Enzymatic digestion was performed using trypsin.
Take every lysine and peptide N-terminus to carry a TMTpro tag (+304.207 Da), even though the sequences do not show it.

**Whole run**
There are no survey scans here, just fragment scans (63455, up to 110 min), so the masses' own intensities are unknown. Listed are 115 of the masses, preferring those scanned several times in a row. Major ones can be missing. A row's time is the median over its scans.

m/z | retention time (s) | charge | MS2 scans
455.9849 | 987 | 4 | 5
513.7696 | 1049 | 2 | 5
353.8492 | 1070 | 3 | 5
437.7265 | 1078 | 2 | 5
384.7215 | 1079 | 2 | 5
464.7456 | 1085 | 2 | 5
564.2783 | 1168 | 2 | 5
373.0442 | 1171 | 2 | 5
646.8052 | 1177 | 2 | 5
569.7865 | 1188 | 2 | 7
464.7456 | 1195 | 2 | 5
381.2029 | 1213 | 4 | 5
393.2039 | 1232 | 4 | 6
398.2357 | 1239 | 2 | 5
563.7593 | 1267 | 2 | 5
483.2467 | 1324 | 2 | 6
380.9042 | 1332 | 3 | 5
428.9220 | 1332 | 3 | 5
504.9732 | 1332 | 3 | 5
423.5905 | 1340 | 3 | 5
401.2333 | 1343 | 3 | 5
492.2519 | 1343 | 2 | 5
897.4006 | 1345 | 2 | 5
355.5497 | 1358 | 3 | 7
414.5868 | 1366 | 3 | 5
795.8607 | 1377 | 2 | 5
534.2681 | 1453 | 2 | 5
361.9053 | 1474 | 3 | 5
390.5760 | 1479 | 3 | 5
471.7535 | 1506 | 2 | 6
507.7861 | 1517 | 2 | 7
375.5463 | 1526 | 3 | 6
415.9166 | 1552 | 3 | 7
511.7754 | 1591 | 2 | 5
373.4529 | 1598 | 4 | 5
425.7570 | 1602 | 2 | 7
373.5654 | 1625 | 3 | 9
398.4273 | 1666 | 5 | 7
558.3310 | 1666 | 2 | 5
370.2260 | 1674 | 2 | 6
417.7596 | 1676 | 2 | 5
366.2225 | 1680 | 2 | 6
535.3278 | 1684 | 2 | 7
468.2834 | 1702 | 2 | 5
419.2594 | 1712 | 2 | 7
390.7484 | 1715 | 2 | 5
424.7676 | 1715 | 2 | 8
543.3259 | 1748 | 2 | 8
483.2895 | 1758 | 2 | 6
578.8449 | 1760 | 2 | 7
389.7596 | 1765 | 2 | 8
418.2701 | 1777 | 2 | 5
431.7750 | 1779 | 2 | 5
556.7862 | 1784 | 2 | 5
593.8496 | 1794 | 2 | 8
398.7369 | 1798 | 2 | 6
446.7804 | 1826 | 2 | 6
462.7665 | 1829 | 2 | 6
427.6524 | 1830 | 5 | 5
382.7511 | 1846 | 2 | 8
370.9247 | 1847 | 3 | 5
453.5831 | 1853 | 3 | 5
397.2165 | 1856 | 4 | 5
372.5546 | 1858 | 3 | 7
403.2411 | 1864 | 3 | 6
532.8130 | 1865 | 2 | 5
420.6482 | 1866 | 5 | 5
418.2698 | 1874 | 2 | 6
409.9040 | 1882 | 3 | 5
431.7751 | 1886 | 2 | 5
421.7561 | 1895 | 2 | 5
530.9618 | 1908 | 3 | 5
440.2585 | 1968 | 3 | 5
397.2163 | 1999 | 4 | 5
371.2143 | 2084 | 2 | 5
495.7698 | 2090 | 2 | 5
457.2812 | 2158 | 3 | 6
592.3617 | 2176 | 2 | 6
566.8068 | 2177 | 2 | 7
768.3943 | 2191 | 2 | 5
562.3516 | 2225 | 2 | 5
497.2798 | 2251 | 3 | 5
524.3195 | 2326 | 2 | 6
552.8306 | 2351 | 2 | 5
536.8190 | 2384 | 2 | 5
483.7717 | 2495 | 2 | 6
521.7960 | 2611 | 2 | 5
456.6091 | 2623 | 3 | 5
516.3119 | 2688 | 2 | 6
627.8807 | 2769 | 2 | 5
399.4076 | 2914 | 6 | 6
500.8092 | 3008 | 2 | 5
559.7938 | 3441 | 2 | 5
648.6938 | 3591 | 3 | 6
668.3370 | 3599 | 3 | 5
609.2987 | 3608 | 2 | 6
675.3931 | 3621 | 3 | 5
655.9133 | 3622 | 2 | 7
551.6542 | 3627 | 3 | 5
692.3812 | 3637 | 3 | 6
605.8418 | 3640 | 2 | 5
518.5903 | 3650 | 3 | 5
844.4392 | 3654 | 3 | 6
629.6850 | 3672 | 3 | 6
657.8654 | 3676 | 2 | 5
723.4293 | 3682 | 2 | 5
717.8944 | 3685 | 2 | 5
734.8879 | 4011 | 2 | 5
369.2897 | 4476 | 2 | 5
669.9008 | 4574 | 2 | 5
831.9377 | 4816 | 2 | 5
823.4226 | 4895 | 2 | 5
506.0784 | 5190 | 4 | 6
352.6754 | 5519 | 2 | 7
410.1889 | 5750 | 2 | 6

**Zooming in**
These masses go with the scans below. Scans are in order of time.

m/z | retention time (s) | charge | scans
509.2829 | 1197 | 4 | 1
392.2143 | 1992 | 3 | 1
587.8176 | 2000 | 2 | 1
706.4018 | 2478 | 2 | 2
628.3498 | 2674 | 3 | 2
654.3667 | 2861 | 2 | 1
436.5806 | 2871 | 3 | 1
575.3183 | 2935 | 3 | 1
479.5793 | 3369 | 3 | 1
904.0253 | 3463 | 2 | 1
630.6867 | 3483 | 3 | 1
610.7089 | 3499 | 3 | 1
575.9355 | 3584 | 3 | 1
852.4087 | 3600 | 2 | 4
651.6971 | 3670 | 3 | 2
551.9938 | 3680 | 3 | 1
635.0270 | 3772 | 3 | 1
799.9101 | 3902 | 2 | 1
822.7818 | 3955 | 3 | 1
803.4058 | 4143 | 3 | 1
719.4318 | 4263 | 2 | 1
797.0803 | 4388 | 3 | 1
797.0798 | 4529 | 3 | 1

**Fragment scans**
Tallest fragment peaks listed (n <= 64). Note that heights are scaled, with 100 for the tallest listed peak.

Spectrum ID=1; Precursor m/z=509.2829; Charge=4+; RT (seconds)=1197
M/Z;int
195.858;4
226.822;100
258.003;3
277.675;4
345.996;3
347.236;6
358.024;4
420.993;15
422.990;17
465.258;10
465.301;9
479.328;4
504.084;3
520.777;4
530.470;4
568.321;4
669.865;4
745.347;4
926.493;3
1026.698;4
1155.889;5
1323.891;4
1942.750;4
Fragment assignments: none made
Call: no reliable match

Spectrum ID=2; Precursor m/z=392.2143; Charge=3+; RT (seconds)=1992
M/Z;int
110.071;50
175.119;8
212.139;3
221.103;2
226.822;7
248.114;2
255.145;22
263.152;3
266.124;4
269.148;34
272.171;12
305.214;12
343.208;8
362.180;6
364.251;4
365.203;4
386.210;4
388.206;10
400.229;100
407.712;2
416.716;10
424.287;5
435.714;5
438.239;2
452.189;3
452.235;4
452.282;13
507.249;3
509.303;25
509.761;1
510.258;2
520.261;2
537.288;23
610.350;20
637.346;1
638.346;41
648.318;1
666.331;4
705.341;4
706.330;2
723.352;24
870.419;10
Fragment assignments: 110.071 (imm H), 175.119 (y1), 255.145 (y2-NH3), 266.124 (int. HGA), 269.148 (y5(2+)), 272.171 (y2), 305.214 (tag ion), 343.208 (y3), 362.180 (y7(2+)), 386.210 (parent-H2O(3+)), 388.206 (b4(2+)), 400.229 (y4), 407.712 (b5-H2O(2+)), 416.716 (b5(2+)), 424.287 (a1), 452.235 (b6(2+)), 452.282 (b1), 509.303 (b2), 520.261 (y5-NH3), 537.288 (y5), 610.350 (a3), 638.346 (b3), 648.318 (y6-H2O), 666.331 (y6), 705.341 (y7-H2O), 706.330 (y7-NH3), 723.352 (y7)
Call: FGEHGAPR, probability 99%

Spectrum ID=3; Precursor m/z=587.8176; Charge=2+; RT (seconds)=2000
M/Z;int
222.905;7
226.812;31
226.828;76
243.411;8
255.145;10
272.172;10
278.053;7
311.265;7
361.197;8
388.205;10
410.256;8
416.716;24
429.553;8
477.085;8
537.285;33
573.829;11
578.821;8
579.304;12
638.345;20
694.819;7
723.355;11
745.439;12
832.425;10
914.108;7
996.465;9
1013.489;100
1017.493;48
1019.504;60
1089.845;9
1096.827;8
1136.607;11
The same neutral mass as scan 2, at another charge and at about the same time. Recurring here: scan 2's b3, b4(2+), b5(2+), y2, y5 and y7.
Fragment assignments: 255.145 (y2-NH3), 272.172 (y2), 388.205 (b4(2+)), 416.716 (b5(2+)), 537.285 (y5), 579.304 (parent-NH3(2+)), 638.345 (b3), 723.355 (y7), 832.425 (b5)
Call: FGEHGAPR, probability 95%

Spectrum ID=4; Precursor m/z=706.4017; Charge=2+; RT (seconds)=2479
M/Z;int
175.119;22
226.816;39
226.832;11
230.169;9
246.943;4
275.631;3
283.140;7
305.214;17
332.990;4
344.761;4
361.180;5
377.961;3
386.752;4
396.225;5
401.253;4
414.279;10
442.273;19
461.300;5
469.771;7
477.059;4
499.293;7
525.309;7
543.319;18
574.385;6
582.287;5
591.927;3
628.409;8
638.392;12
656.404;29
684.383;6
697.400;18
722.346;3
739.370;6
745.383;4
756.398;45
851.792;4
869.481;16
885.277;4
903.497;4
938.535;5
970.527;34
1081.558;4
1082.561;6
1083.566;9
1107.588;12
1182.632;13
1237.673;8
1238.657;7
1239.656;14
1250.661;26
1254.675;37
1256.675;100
Fragment assignments: 175.119 (y1), 283.140 (int. PAN), 305.214 (tag ion), 361.180 (y3), 396.225 (int. IPAN), 414.279 (a1), 442.273 (b1), 469.771 (b6(2+)), 525.309 (b2-H2O), 543.319 (b2), 582.287 (int. PANIAD), 628.409 (a3), 638.392 (b3-H2O), 656.404 (b3), 697.400 (parent-H2O(2+)), 739.370 (y7-NH3), 756.398 (y7), 869.481 (y8), 938.535 (b6), 970.527 (y9), 1237.673 (b9)
Call: HTIPANIADR, probability 99%

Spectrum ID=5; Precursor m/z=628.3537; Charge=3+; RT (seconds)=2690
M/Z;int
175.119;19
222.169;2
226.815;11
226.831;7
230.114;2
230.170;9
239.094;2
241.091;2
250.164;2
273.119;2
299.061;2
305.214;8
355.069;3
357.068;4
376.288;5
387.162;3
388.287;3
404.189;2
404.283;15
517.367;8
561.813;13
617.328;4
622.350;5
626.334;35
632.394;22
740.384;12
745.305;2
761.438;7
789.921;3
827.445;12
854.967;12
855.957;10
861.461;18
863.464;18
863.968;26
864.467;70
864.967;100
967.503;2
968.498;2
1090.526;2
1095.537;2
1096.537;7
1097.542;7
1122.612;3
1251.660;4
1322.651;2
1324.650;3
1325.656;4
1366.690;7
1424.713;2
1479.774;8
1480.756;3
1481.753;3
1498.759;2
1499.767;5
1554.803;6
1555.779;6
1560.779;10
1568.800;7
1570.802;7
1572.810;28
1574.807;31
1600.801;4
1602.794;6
Fragment assignments: 175.119 (y1), 273.119 (y2-NH3), 305.214 (tag ion), 376.288 (a1), 387.162 (y3-NH3), 404.189 (y3), 404.283 (b1), 517.367 (b2), 561.813 (y7(2+)), 617.328 (y8-H2O(2+)), 622.350 (parent-H2O(3+)), 626.334 (y8(2+)), 632.394 (b3), 740.384 (y10(2+)), 761.438 (b4), 854.967 (b10(2+)), 1122.612 (y7), 1251.660 (y8), 1366.690 (y9), 1479.774 (y10)
Call: VLDEGTQKNDR, probability 99%

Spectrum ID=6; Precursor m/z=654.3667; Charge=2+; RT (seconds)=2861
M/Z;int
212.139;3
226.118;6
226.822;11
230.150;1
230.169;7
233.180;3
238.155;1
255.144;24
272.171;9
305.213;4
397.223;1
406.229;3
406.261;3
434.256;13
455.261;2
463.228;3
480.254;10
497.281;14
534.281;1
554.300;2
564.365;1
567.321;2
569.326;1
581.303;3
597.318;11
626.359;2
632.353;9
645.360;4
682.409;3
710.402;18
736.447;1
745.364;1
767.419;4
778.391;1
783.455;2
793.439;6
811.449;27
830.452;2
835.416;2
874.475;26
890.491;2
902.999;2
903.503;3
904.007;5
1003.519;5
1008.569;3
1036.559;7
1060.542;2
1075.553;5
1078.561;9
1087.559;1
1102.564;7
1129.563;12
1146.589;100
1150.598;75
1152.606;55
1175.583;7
Fragment assignments: 255.144 (y2-NH3), 272.171 (y2), 305.213 (tag ion), 406.261 (a1), 434.256 (b1), 480.254 (y4-NH3), 497.281 (y4), 569.326 (a2), 581.303 (y5-NH3), 597.318 (b2), 645.360 (parent-H2O(2+)), 682.409 (a3), 710.402 (b3), 783.455 (a4), 793.439 (b4-H2O), 811.449 (b4), 874.475 (y7), 890.491 (b5-H2O), 1008.569 (a6), 1036.559 (b6)
Call: EYLTPQPR, probability 98%

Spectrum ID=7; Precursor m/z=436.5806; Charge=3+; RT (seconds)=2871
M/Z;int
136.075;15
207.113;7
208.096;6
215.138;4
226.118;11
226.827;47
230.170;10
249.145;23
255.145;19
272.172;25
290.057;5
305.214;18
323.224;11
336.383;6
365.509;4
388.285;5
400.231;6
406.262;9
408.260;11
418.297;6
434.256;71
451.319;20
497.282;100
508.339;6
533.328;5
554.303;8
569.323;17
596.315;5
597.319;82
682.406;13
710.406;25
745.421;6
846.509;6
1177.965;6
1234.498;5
The same neutral mass as scan 6, in a different charge state and at about the same time. Shared peaks include scan 6's b1, b2, b3, y2 and y4.
Fragment assignments: 136.075 (imm Y), 215.138 (int. LT), 226.118 (int. PQ), 249.145 (y4(2+)), 255.145 (y2-NH3), 272.172 (y2), 305.214 (tag ion), 400.231 (y3), 406.262 (a1), 434.256 (b1), 497.282 (y4), 569.323 (a2), 597.319 (b2), 682.406 (a3), 710.406 (b3)
Call: EYLTPQPR, probability 99%

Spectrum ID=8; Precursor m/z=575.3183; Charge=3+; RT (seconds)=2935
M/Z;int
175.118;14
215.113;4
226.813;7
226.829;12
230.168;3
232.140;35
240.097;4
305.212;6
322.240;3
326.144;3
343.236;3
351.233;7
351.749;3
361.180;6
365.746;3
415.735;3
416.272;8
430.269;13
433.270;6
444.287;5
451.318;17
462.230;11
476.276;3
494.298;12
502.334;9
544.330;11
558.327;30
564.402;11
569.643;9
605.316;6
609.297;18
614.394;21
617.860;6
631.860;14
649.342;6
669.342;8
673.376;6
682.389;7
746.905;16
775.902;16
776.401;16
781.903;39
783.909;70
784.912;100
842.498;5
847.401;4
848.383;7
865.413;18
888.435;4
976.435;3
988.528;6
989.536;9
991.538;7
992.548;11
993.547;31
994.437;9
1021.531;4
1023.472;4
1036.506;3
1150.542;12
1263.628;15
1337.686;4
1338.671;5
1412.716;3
Fragment assignments: 175.118 (y1), 215.113 (y2-NH3), 232.140 (y2), 305.212 (tag ion), 361.180 (y3), 365.746 (b4(2+)), 430.269 (b5(2+)), 462.230 (y4), 494.298 (b6(2+)), 558.327 (b7(2+)), 569.643 (parent-NH3(3+)), 609.297 (y5), 614.394 (b3-NH3), 631.860 (b8(2+)), 673.376 (b9-H2O(2+)), 682.389 (b9(2+)), 746.905 (b10(2+)), 842.498 (b5-NH3), 847.401 (y7-H2O), 848.383 (y7-NH3), 865.413 (y7), 976.435 (y8-H2O), 1150.542 (y10), 1263.628 (y11)
Call: RLGVEQQFTEGR, probability 99%

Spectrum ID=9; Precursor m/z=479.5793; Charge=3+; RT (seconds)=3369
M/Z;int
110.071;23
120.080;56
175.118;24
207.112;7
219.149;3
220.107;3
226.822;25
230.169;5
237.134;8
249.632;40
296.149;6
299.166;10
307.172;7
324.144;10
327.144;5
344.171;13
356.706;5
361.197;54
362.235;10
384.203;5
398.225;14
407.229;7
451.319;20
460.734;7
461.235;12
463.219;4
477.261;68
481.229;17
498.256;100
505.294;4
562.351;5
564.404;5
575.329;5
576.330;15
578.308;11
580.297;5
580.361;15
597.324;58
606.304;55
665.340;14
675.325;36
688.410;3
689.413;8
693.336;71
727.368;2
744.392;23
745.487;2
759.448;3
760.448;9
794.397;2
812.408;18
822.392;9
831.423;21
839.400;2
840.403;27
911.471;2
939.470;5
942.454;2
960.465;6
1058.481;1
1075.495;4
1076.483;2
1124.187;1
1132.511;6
Fragment assignments: 110.071 (imm H), 120.080 (imm F), 175.118 (y1), 237.134 (int. VH), 249.632 (y3(2+)), 296.149 (int. HW-CO), 299.166 (y4(2+)), 324.144 (int. HW), 344.171 (y2-NH3), 361.197 (y2), 362.235 (b1), 384.203 (int. FVH), 463.219 (int. ESFV), 477.261 (b2), 481.229 (y3-NH3), 498.256 (y3), 578.308 (a3), 580.297 (y4-NH3), 597.324 (y4), 606.304 (b3), 665.340 (a4), 675.325 (b4-H2O), 693.336 (b4), 727.368 (y5-NH3), 744.392 (y5), 812.408 (a5), 822.392 (b5-H2O), 831.423 (y6), 840.403 (b5), 911.471 (a6), 939.470 (b6), 942.454 (y7-H2O), 960.465 (y7), 1075.495 (y8)
Call: GDESFVHWR, probability 99%

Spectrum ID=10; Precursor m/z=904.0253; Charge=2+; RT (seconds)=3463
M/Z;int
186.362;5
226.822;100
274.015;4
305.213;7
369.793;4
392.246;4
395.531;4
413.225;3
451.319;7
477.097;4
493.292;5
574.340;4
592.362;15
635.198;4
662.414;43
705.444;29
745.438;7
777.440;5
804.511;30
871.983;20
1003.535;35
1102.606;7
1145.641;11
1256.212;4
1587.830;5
Fragment assignments: 305.213 (tag ion), 392.246 (b1), 451.319 (y1), 493.292 (b2), 592.362 (b3), 662.414 (y3), 705.444 (b4), 777.440 (y4), 804.511 (b5), 1003.535 (y6), 1102.606 (y7), 1145.641 (b8)
Call: STVIVPEDPNK, probability 99%

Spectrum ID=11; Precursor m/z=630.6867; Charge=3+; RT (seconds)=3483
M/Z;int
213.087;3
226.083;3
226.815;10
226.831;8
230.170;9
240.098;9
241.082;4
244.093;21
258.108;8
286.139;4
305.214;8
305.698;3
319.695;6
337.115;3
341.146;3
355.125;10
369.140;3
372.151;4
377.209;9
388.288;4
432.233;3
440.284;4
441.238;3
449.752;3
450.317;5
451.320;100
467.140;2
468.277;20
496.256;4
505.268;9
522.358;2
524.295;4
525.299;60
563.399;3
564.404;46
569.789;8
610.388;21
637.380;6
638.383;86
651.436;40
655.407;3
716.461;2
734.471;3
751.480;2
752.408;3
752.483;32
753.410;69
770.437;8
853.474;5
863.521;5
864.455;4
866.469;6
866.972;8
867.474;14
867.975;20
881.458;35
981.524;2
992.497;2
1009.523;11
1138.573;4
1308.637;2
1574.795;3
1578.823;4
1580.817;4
Fragment assignments: 240.098 (int. QE-H2O), 244.093 (int. DQ), 258.108 (int. QE), 286.139 (int. GID), 305.214 (tag ion), 372.151 (int. DQQ), 440.284 (a1), 451.320 (y1), 468.277 (b1), 525.299 (b2), 564.404 (y2), 610.388 (a3), 638.383 (b3), 651.436 (y3), 734.471 (y4-H2O), 752.483 (y4), 753.410 (b4), 863.521 (y5-H2O), 992.497 (b6-NH3), 1009.523 (b6), 1138.573 (b7), 1308.637 (b9-H2O)
Call: YGIDQQETSLK, probability 99%

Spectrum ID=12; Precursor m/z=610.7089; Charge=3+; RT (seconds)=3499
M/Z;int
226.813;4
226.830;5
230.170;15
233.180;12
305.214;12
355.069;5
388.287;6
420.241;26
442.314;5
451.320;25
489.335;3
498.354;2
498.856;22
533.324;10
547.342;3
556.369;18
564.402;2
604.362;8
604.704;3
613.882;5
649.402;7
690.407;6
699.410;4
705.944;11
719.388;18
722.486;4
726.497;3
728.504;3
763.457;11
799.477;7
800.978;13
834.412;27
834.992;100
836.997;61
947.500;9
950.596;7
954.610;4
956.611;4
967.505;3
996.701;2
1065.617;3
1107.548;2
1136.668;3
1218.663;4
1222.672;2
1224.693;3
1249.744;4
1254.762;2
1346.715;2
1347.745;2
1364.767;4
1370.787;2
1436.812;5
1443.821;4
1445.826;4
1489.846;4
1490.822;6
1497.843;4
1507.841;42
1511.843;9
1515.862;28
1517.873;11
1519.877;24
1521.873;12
Fragment assignments: 305.214 (tag ion), 420.241 (b1), 442.314 (y2(2+)), 451.320 (y1), 498.856 (y3(2+)), 533.324 (b2), 556.369 (y4(2+)), 604.362 (b3), 604.704 (parent-H2O(3+)), 613.882 (y5(2+)), 649.402 (y6(2+)), 690.407 (b7(2+)), 705.944 (y7(2+)), 719.388 (b4), 834.412 (b5), 947.500 (b6), 996.701 (y3)
Call: DIADDIKK, probability 99%

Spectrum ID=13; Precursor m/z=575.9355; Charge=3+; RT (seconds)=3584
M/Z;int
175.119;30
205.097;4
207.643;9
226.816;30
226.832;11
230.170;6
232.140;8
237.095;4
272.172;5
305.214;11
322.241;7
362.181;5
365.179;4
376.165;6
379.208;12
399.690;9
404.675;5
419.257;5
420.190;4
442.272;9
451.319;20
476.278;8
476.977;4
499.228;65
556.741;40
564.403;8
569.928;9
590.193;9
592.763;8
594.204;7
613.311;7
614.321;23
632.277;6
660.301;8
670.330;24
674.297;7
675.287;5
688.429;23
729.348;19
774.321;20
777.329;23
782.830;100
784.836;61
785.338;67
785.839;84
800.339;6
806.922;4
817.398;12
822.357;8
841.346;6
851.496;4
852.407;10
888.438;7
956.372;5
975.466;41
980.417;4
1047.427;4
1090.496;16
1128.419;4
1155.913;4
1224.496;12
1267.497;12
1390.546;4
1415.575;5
Fragment assignments: 175.119 (y1), 232.140 (y2), 305.214 (tag ion), 362.181 (y3-NH3), 376.165 (b4(2+)), 379.208 (y3), 442.272 (b1), 556.741 (y10(2+)), 569.928 (parent-H2O(3+)), 592.763 (b9(2+)), 613.311 (y5), 614.321 (b3), 670.330 (y6), 674.297 (b10(2+)), 817.398 (y7), 888.438 (y8), 975.466 (y9), 1267.497 (y12-NH3)
Call: HGDDSAFGAYFGR with a sodium ion in place of a proton (+21.982 Da) (unlocalised), probability 90%

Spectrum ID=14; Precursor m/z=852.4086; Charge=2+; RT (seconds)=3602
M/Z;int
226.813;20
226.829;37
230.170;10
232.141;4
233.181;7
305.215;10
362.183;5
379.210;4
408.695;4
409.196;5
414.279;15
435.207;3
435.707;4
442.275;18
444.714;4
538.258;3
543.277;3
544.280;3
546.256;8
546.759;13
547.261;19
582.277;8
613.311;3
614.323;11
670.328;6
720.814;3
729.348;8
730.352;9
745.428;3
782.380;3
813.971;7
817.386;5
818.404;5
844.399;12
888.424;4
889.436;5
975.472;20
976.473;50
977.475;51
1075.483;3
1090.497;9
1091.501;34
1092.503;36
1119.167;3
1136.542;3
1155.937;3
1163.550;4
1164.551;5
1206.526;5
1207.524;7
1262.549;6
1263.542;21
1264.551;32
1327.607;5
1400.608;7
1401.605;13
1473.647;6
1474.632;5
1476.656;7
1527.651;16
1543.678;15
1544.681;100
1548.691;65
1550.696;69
Relative to scan 13, the neutral mass is about 21.98 Da lighter. Shared peaks include that scan's b3, y2, y3, y5, y6, y7, y8 and y9.
Fragment assignments: 232.141 (y2), 305.215 (tag ion), 362.183 (y3-NH3), 379.210 (y3), 409.196 (y7(2+)), 414.279 (a1), 435.207 (b6-H2O(2+)), 442.275 (b1), 444.714 (y8(2+)), 546.256 (b8(2+)), 613.311 (y5), 614.323 (b3), 670.328 (y6), 729.348 (b4), 817.386 (y7), 888.424 (y8), 975.472 (y9), 1090.497 (y10), 1091.501 (b8), 1092.503 (b8+i), 1262.549 (y12)
Call: HGDDSAFGAYFGR, probability 99%

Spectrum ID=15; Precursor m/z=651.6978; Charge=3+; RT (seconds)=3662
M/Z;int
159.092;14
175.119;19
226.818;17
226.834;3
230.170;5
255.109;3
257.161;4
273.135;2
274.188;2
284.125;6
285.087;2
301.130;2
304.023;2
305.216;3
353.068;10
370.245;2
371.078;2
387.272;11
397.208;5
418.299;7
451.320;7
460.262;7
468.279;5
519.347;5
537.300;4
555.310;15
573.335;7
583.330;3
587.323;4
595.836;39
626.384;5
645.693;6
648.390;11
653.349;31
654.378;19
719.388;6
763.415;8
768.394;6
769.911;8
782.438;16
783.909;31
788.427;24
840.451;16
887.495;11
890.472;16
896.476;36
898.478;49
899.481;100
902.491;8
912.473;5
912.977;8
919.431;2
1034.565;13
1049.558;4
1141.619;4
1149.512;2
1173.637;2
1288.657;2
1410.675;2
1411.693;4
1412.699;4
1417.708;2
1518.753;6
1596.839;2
Fragment assignments: 175.119 (y1), 257.161 (y2-NH3), 274.188 (y2), 305.216 (tag ion), 370.245 (y3-NH3), 387.272 (y3), 418.299 (b1), 460.262 (b5(2+)), 519.347 (b2), 573.335 (y5), 583.330 (b7(2+)), 587.323 (y10-NH3(2+)), 595.836 (y10(2+)), 645.693 (parent-H2O(3+)), 648.390 (b3), 653.349 (y11(2+)), 719.388 (b10(2+)), 763.415 (b4), 768.394 (y13(2+)), 783.909 (b11(2+)), 788.427 (y7), 840.451 (b12(2+)), 887.495 (y8), 902.491 (b5-NH3), 1034.565 (y9), 1049.558 (b6-NH3), 1173.637 (y10-NH3), 1288.657 (y11-NH3), 1417.708 (y12-NH3), 1518.753 (y13-NH3)
Call: LTEDRFVSQGELVR, probability 99%

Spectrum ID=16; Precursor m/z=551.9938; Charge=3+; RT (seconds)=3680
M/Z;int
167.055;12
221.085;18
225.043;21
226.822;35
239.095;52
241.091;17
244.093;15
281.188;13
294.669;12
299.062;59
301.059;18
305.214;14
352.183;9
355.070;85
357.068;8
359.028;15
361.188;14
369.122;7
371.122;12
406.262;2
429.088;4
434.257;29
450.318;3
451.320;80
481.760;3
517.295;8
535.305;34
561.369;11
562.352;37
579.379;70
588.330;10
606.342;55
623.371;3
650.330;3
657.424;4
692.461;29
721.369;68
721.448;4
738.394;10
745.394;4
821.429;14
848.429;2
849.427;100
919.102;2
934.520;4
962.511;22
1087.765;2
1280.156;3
Fragment assignments: 244.093 (int. DQ), 305.214 (tag ion), 406.262 (a1), 434.257 (b1), 451.320 (y1), 517.295 (b2-H2O), 535.305 (b2), 561.369 (y2-H2O), 562.352 (y2-NH3), 579.379 (y2), 588.330 (b3-H2O), 606.342 (b3), 692.461 (y3), 721.369 (b4), 821.429 (a5), 849.427 (b5), 934.520 (a6), 962.511 (b6)
Call: ETADQLLQK, probability 99%

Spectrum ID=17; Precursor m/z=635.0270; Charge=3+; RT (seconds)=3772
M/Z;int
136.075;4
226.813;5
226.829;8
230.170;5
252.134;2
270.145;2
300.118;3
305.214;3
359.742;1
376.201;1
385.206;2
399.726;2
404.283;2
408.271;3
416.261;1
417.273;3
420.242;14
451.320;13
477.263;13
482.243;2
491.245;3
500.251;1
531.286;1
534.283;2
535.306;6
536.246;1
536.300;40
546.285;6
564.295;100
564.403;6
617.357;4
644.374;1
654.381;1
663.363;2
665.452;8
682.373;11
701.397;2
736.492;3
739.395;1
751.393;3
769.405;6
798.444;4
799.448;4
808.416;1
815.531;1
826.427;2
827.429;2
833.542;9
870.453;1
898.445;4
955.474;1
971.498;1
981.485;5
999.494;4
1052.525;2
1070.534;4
Fragment assignments: 252.134 (int. TAP-H2O), 270.145 (int. TAP), 305.214 (tag ion), 359.742 (y4-H2O(2+)), 408.271 (y5-H2O(2+)), 417.273 (y5(2+)), 451.320 (y1), 535.306 (b2), 564.403 (y2), 654.381 (a3), 665.452 (y3), 682.373 (b3), 736.492 (y4), 751.393 (b4-H2O), 769.405 (b4), 815.531 (y5-H2O), 833.542 (y5), 870.453 (a5), 898.445 (b5), 971.498 (a6), 981.485 (b6-H2O), 999.494 (b6), 1052.525 (b7-H2O), 1070.534 (b7)
Call: TEFSETAPATLK, probability 99%

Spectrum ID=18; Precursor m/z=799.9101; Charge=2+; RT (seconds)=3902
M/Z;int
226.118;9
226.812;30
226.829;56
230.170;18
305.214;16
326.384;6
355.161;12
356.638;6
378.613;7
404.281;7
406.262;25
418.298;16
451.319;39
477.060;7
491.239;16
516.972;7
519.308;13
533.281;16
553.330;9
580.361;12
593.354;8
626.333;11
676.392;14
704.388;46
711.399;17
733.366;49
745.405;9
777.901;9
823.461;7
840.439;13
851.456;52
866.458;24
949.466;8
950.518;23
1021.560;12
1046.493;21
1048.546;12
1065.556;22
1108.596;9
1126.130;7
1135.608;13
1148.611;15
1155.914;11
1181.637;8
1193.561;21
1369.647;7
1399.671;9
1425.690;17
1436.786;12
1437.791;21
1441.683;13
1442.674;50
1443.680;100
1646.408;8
Fragment assignments: 305.214 (tag ion), 406.262 (b1), 491.239 (y4), 553.330 (b2), 733.366 (y6), 866.458 (b5), 1046.493 (y9), 1193.561 (y10)
Call: TFPTDIEMANR, probability 90%

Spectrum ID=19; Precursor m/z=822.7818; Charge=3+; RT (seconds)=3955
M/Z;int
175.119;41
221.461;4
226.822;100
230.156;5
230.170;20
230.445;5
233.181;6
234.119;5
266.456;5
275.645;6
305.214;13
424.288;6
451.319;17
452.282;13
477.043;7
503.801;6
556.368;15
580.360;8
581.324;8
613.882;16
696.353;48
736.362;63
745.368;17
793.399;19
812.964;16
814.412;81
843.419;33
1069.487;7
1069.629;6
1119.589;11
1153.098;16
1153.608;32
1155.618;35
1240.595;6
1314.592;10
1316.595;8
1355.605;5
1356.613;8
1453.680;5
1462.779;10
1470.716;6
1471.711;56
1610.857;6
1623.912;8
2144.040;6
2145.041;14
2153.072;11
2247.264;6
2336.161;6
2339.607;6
Fragment assignments: 305.214 (tag ion), 424.288 (a1), 451.319 (y1), 452.282 (b1), 556.368 (y4(2+)), 580.360 (y2), 581.324 (b2), 613.882 (y5(2+)), 696.353 (b3), 843.419 (b4), 1355.605 (b9), 1356.613 (b9+i), 1623.912 (y9)
Call: FEDFPGQDDVKEK, probability 99%

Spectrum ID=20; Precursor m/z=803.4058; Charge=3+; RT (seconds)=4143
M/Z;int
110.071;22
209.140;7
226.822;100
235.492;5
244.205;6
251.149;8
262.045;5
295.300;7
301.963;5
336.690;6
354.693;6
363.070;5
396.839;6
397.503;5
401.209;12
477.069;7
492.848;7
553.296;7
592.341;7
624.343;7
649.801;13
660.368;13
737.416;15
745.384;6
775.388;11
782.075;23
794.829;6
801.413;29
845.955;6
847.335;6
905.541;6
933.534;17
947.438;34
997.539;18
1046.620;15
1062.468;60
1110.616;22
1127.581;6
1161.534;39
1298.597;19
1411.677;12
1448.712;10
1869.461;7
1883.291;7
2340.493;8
Fragment assignments: 110.071 (imm H), 251.149 (int. LH), 553.296 (b2), 624.343 (b8(2+)), 649.801 (y12(2+)), 660.368 (y6), 737.416 (b4-CH4SO), 775.388 (y7), 782.075 (parent-CH4SO(3+)), 801.413 (b4), 933.534 (b6-CH4SO), 947.438 (y9), 997.539 (b6), 1046.620 (b7-CH4SO), 1062.468 (y10), 1110.616 (b7), 1161.534 (y11), 1298.597 (y12), 1411.677 (y13)
Call: M[+15.9949]TFTPVLHVN[+0.9840]GDDVESAVR, probability 99%

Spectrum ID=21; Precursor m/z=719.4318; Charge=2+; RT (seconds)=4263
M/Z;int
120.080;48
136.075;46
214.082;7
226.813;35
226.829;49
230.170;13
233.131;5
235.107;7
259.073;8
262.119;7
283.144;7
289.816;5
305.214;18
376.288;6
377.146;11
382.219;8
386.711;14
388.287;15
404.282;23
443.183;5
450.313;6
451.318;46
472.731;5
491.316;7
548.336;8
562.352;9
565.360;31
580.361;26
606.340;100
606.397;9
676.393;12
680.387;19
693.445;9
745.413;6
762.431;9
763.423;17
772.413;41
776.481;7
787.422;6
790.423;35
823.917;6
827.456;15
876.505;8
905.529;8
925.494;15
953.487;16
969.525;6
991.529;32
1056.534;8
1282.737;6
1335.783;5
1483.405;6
Fragment assignments: none made
Call: no peptide assigned
A peptide near this m/z would explain some peaks: VSDPSYFNDFDNK (3+, m/z 719.36): 451.318 (y1), 491.316 (b2), 565.360 (y2), 606.340 (b3), 680.387 (y3), 790.423 (b5), 827.456 (y4), 953.487 (b6), 1056.534 (y6)

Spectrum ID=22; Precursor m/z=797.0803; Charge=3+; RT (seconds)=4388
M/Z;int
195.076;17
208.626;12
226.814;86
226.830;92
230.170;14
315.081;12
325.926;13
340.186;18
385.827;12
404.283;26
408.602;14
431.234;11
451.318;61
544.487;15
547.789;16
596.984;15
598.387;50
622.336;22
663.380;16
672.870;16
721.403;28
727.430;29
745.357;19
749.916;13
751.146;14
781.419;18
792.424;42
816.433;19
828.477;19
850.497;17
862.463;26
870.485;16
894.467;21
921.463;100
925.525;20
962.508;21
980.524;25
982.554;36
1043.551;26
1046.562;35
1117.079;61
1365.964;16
Fragment assignments: 340.186 (int. EPL), 404.283 (b1), 451.318 (y1), 598.387 (y2), 663.380 (b4), 727.430 (y3), 792.424 (b5), 828.477 (y4), 921.463 (b6), 925.525 (y5), 982.554 (y6)
Call: VMAGEEPLEM[+15.9949]GPTEFK, probability 99%

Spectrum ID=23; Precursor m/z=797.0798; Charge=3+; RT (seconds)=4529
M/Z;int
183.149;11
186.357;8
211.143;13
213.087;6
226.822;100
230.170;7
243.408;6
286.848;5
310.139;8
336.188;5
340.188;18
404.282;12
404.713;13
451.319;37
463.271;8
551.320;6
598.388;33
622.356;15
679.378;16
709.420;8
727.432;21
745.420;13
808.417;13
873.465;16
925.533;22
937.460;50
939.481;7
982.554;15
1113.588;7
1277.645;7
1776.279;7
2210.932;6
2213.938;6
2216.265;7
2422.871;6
Same precursor as scan 22, but 2 min later. A modification may sit on another residue here, which would move the fragments between the two sites. Shared peaks include that scan's b1, y1, y2, y3, y5 and y6.
Fragment assignments: 183.149 (int. PL-CO), 211.143 (int. PL), 340.188 (int. EPL), 404.282 (b1), 451.319 (y1), 463.271 (y5(2+)), 551.320 (b2), 598.388 (y2), 622.356 (b3), 679.378 (b4), 709.420 (y3-H2O), 727.432 (y3), 808.417 (b5), 873.465 (b6-CH4SO), 925.533 (y5), 937.460 (b6), 982.554 (y6), 1113.588 (y7)
Call: VM[+15.9949]AGEEPLEMGPTEFK, probability 99%

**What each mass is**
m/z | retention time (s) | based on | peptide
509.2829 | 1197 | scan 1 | unassigned
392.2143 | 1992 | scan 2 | FGEHGAPR
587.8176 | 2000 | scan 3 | FGEHGAPR
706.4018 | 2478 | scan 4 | HTIPANIADR
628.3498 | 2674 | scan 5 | VLDEGTQKNDR
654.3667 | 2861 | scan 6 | EYLTPQPR
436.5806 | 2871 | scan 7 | EYLTPQPR
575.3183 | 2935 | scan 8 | RLGVEQQFTEGR
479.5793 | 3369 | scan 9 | GDESFVHWR
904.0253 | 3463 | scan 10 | STVIVPEDPNK
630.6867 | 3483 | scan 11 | YGIDQQETSLK
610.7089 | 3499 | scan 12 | DIADDIKK
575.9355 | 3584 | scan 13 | HGDDSAFGAYFGR and a sodium ion in place of a proton (+21.982 Da), position not fixed by the fragments
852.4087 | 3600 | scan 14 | HGDDSAFGAYFGR
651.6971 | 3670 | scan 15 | LTEDRFVSQGELVR
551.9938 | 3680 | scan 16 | ETADQLLQK
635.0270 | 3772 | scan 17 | TEFSETAPATLK
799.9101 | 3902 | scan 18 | TFPTDIEMANR
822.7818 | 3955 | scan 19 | FEDFPGQDDVKEK
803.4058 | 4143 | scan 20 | M[+15.9949]TFTPVLHVN[+0.9840]GDDVESAVR
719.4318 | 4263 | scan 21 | unassigned
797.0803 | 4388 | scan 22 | VMAGEEPLEM[+15.9949]GPTEFK
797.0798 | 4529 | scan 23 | VM[+15.9949]AGEEPLEMGPTEFK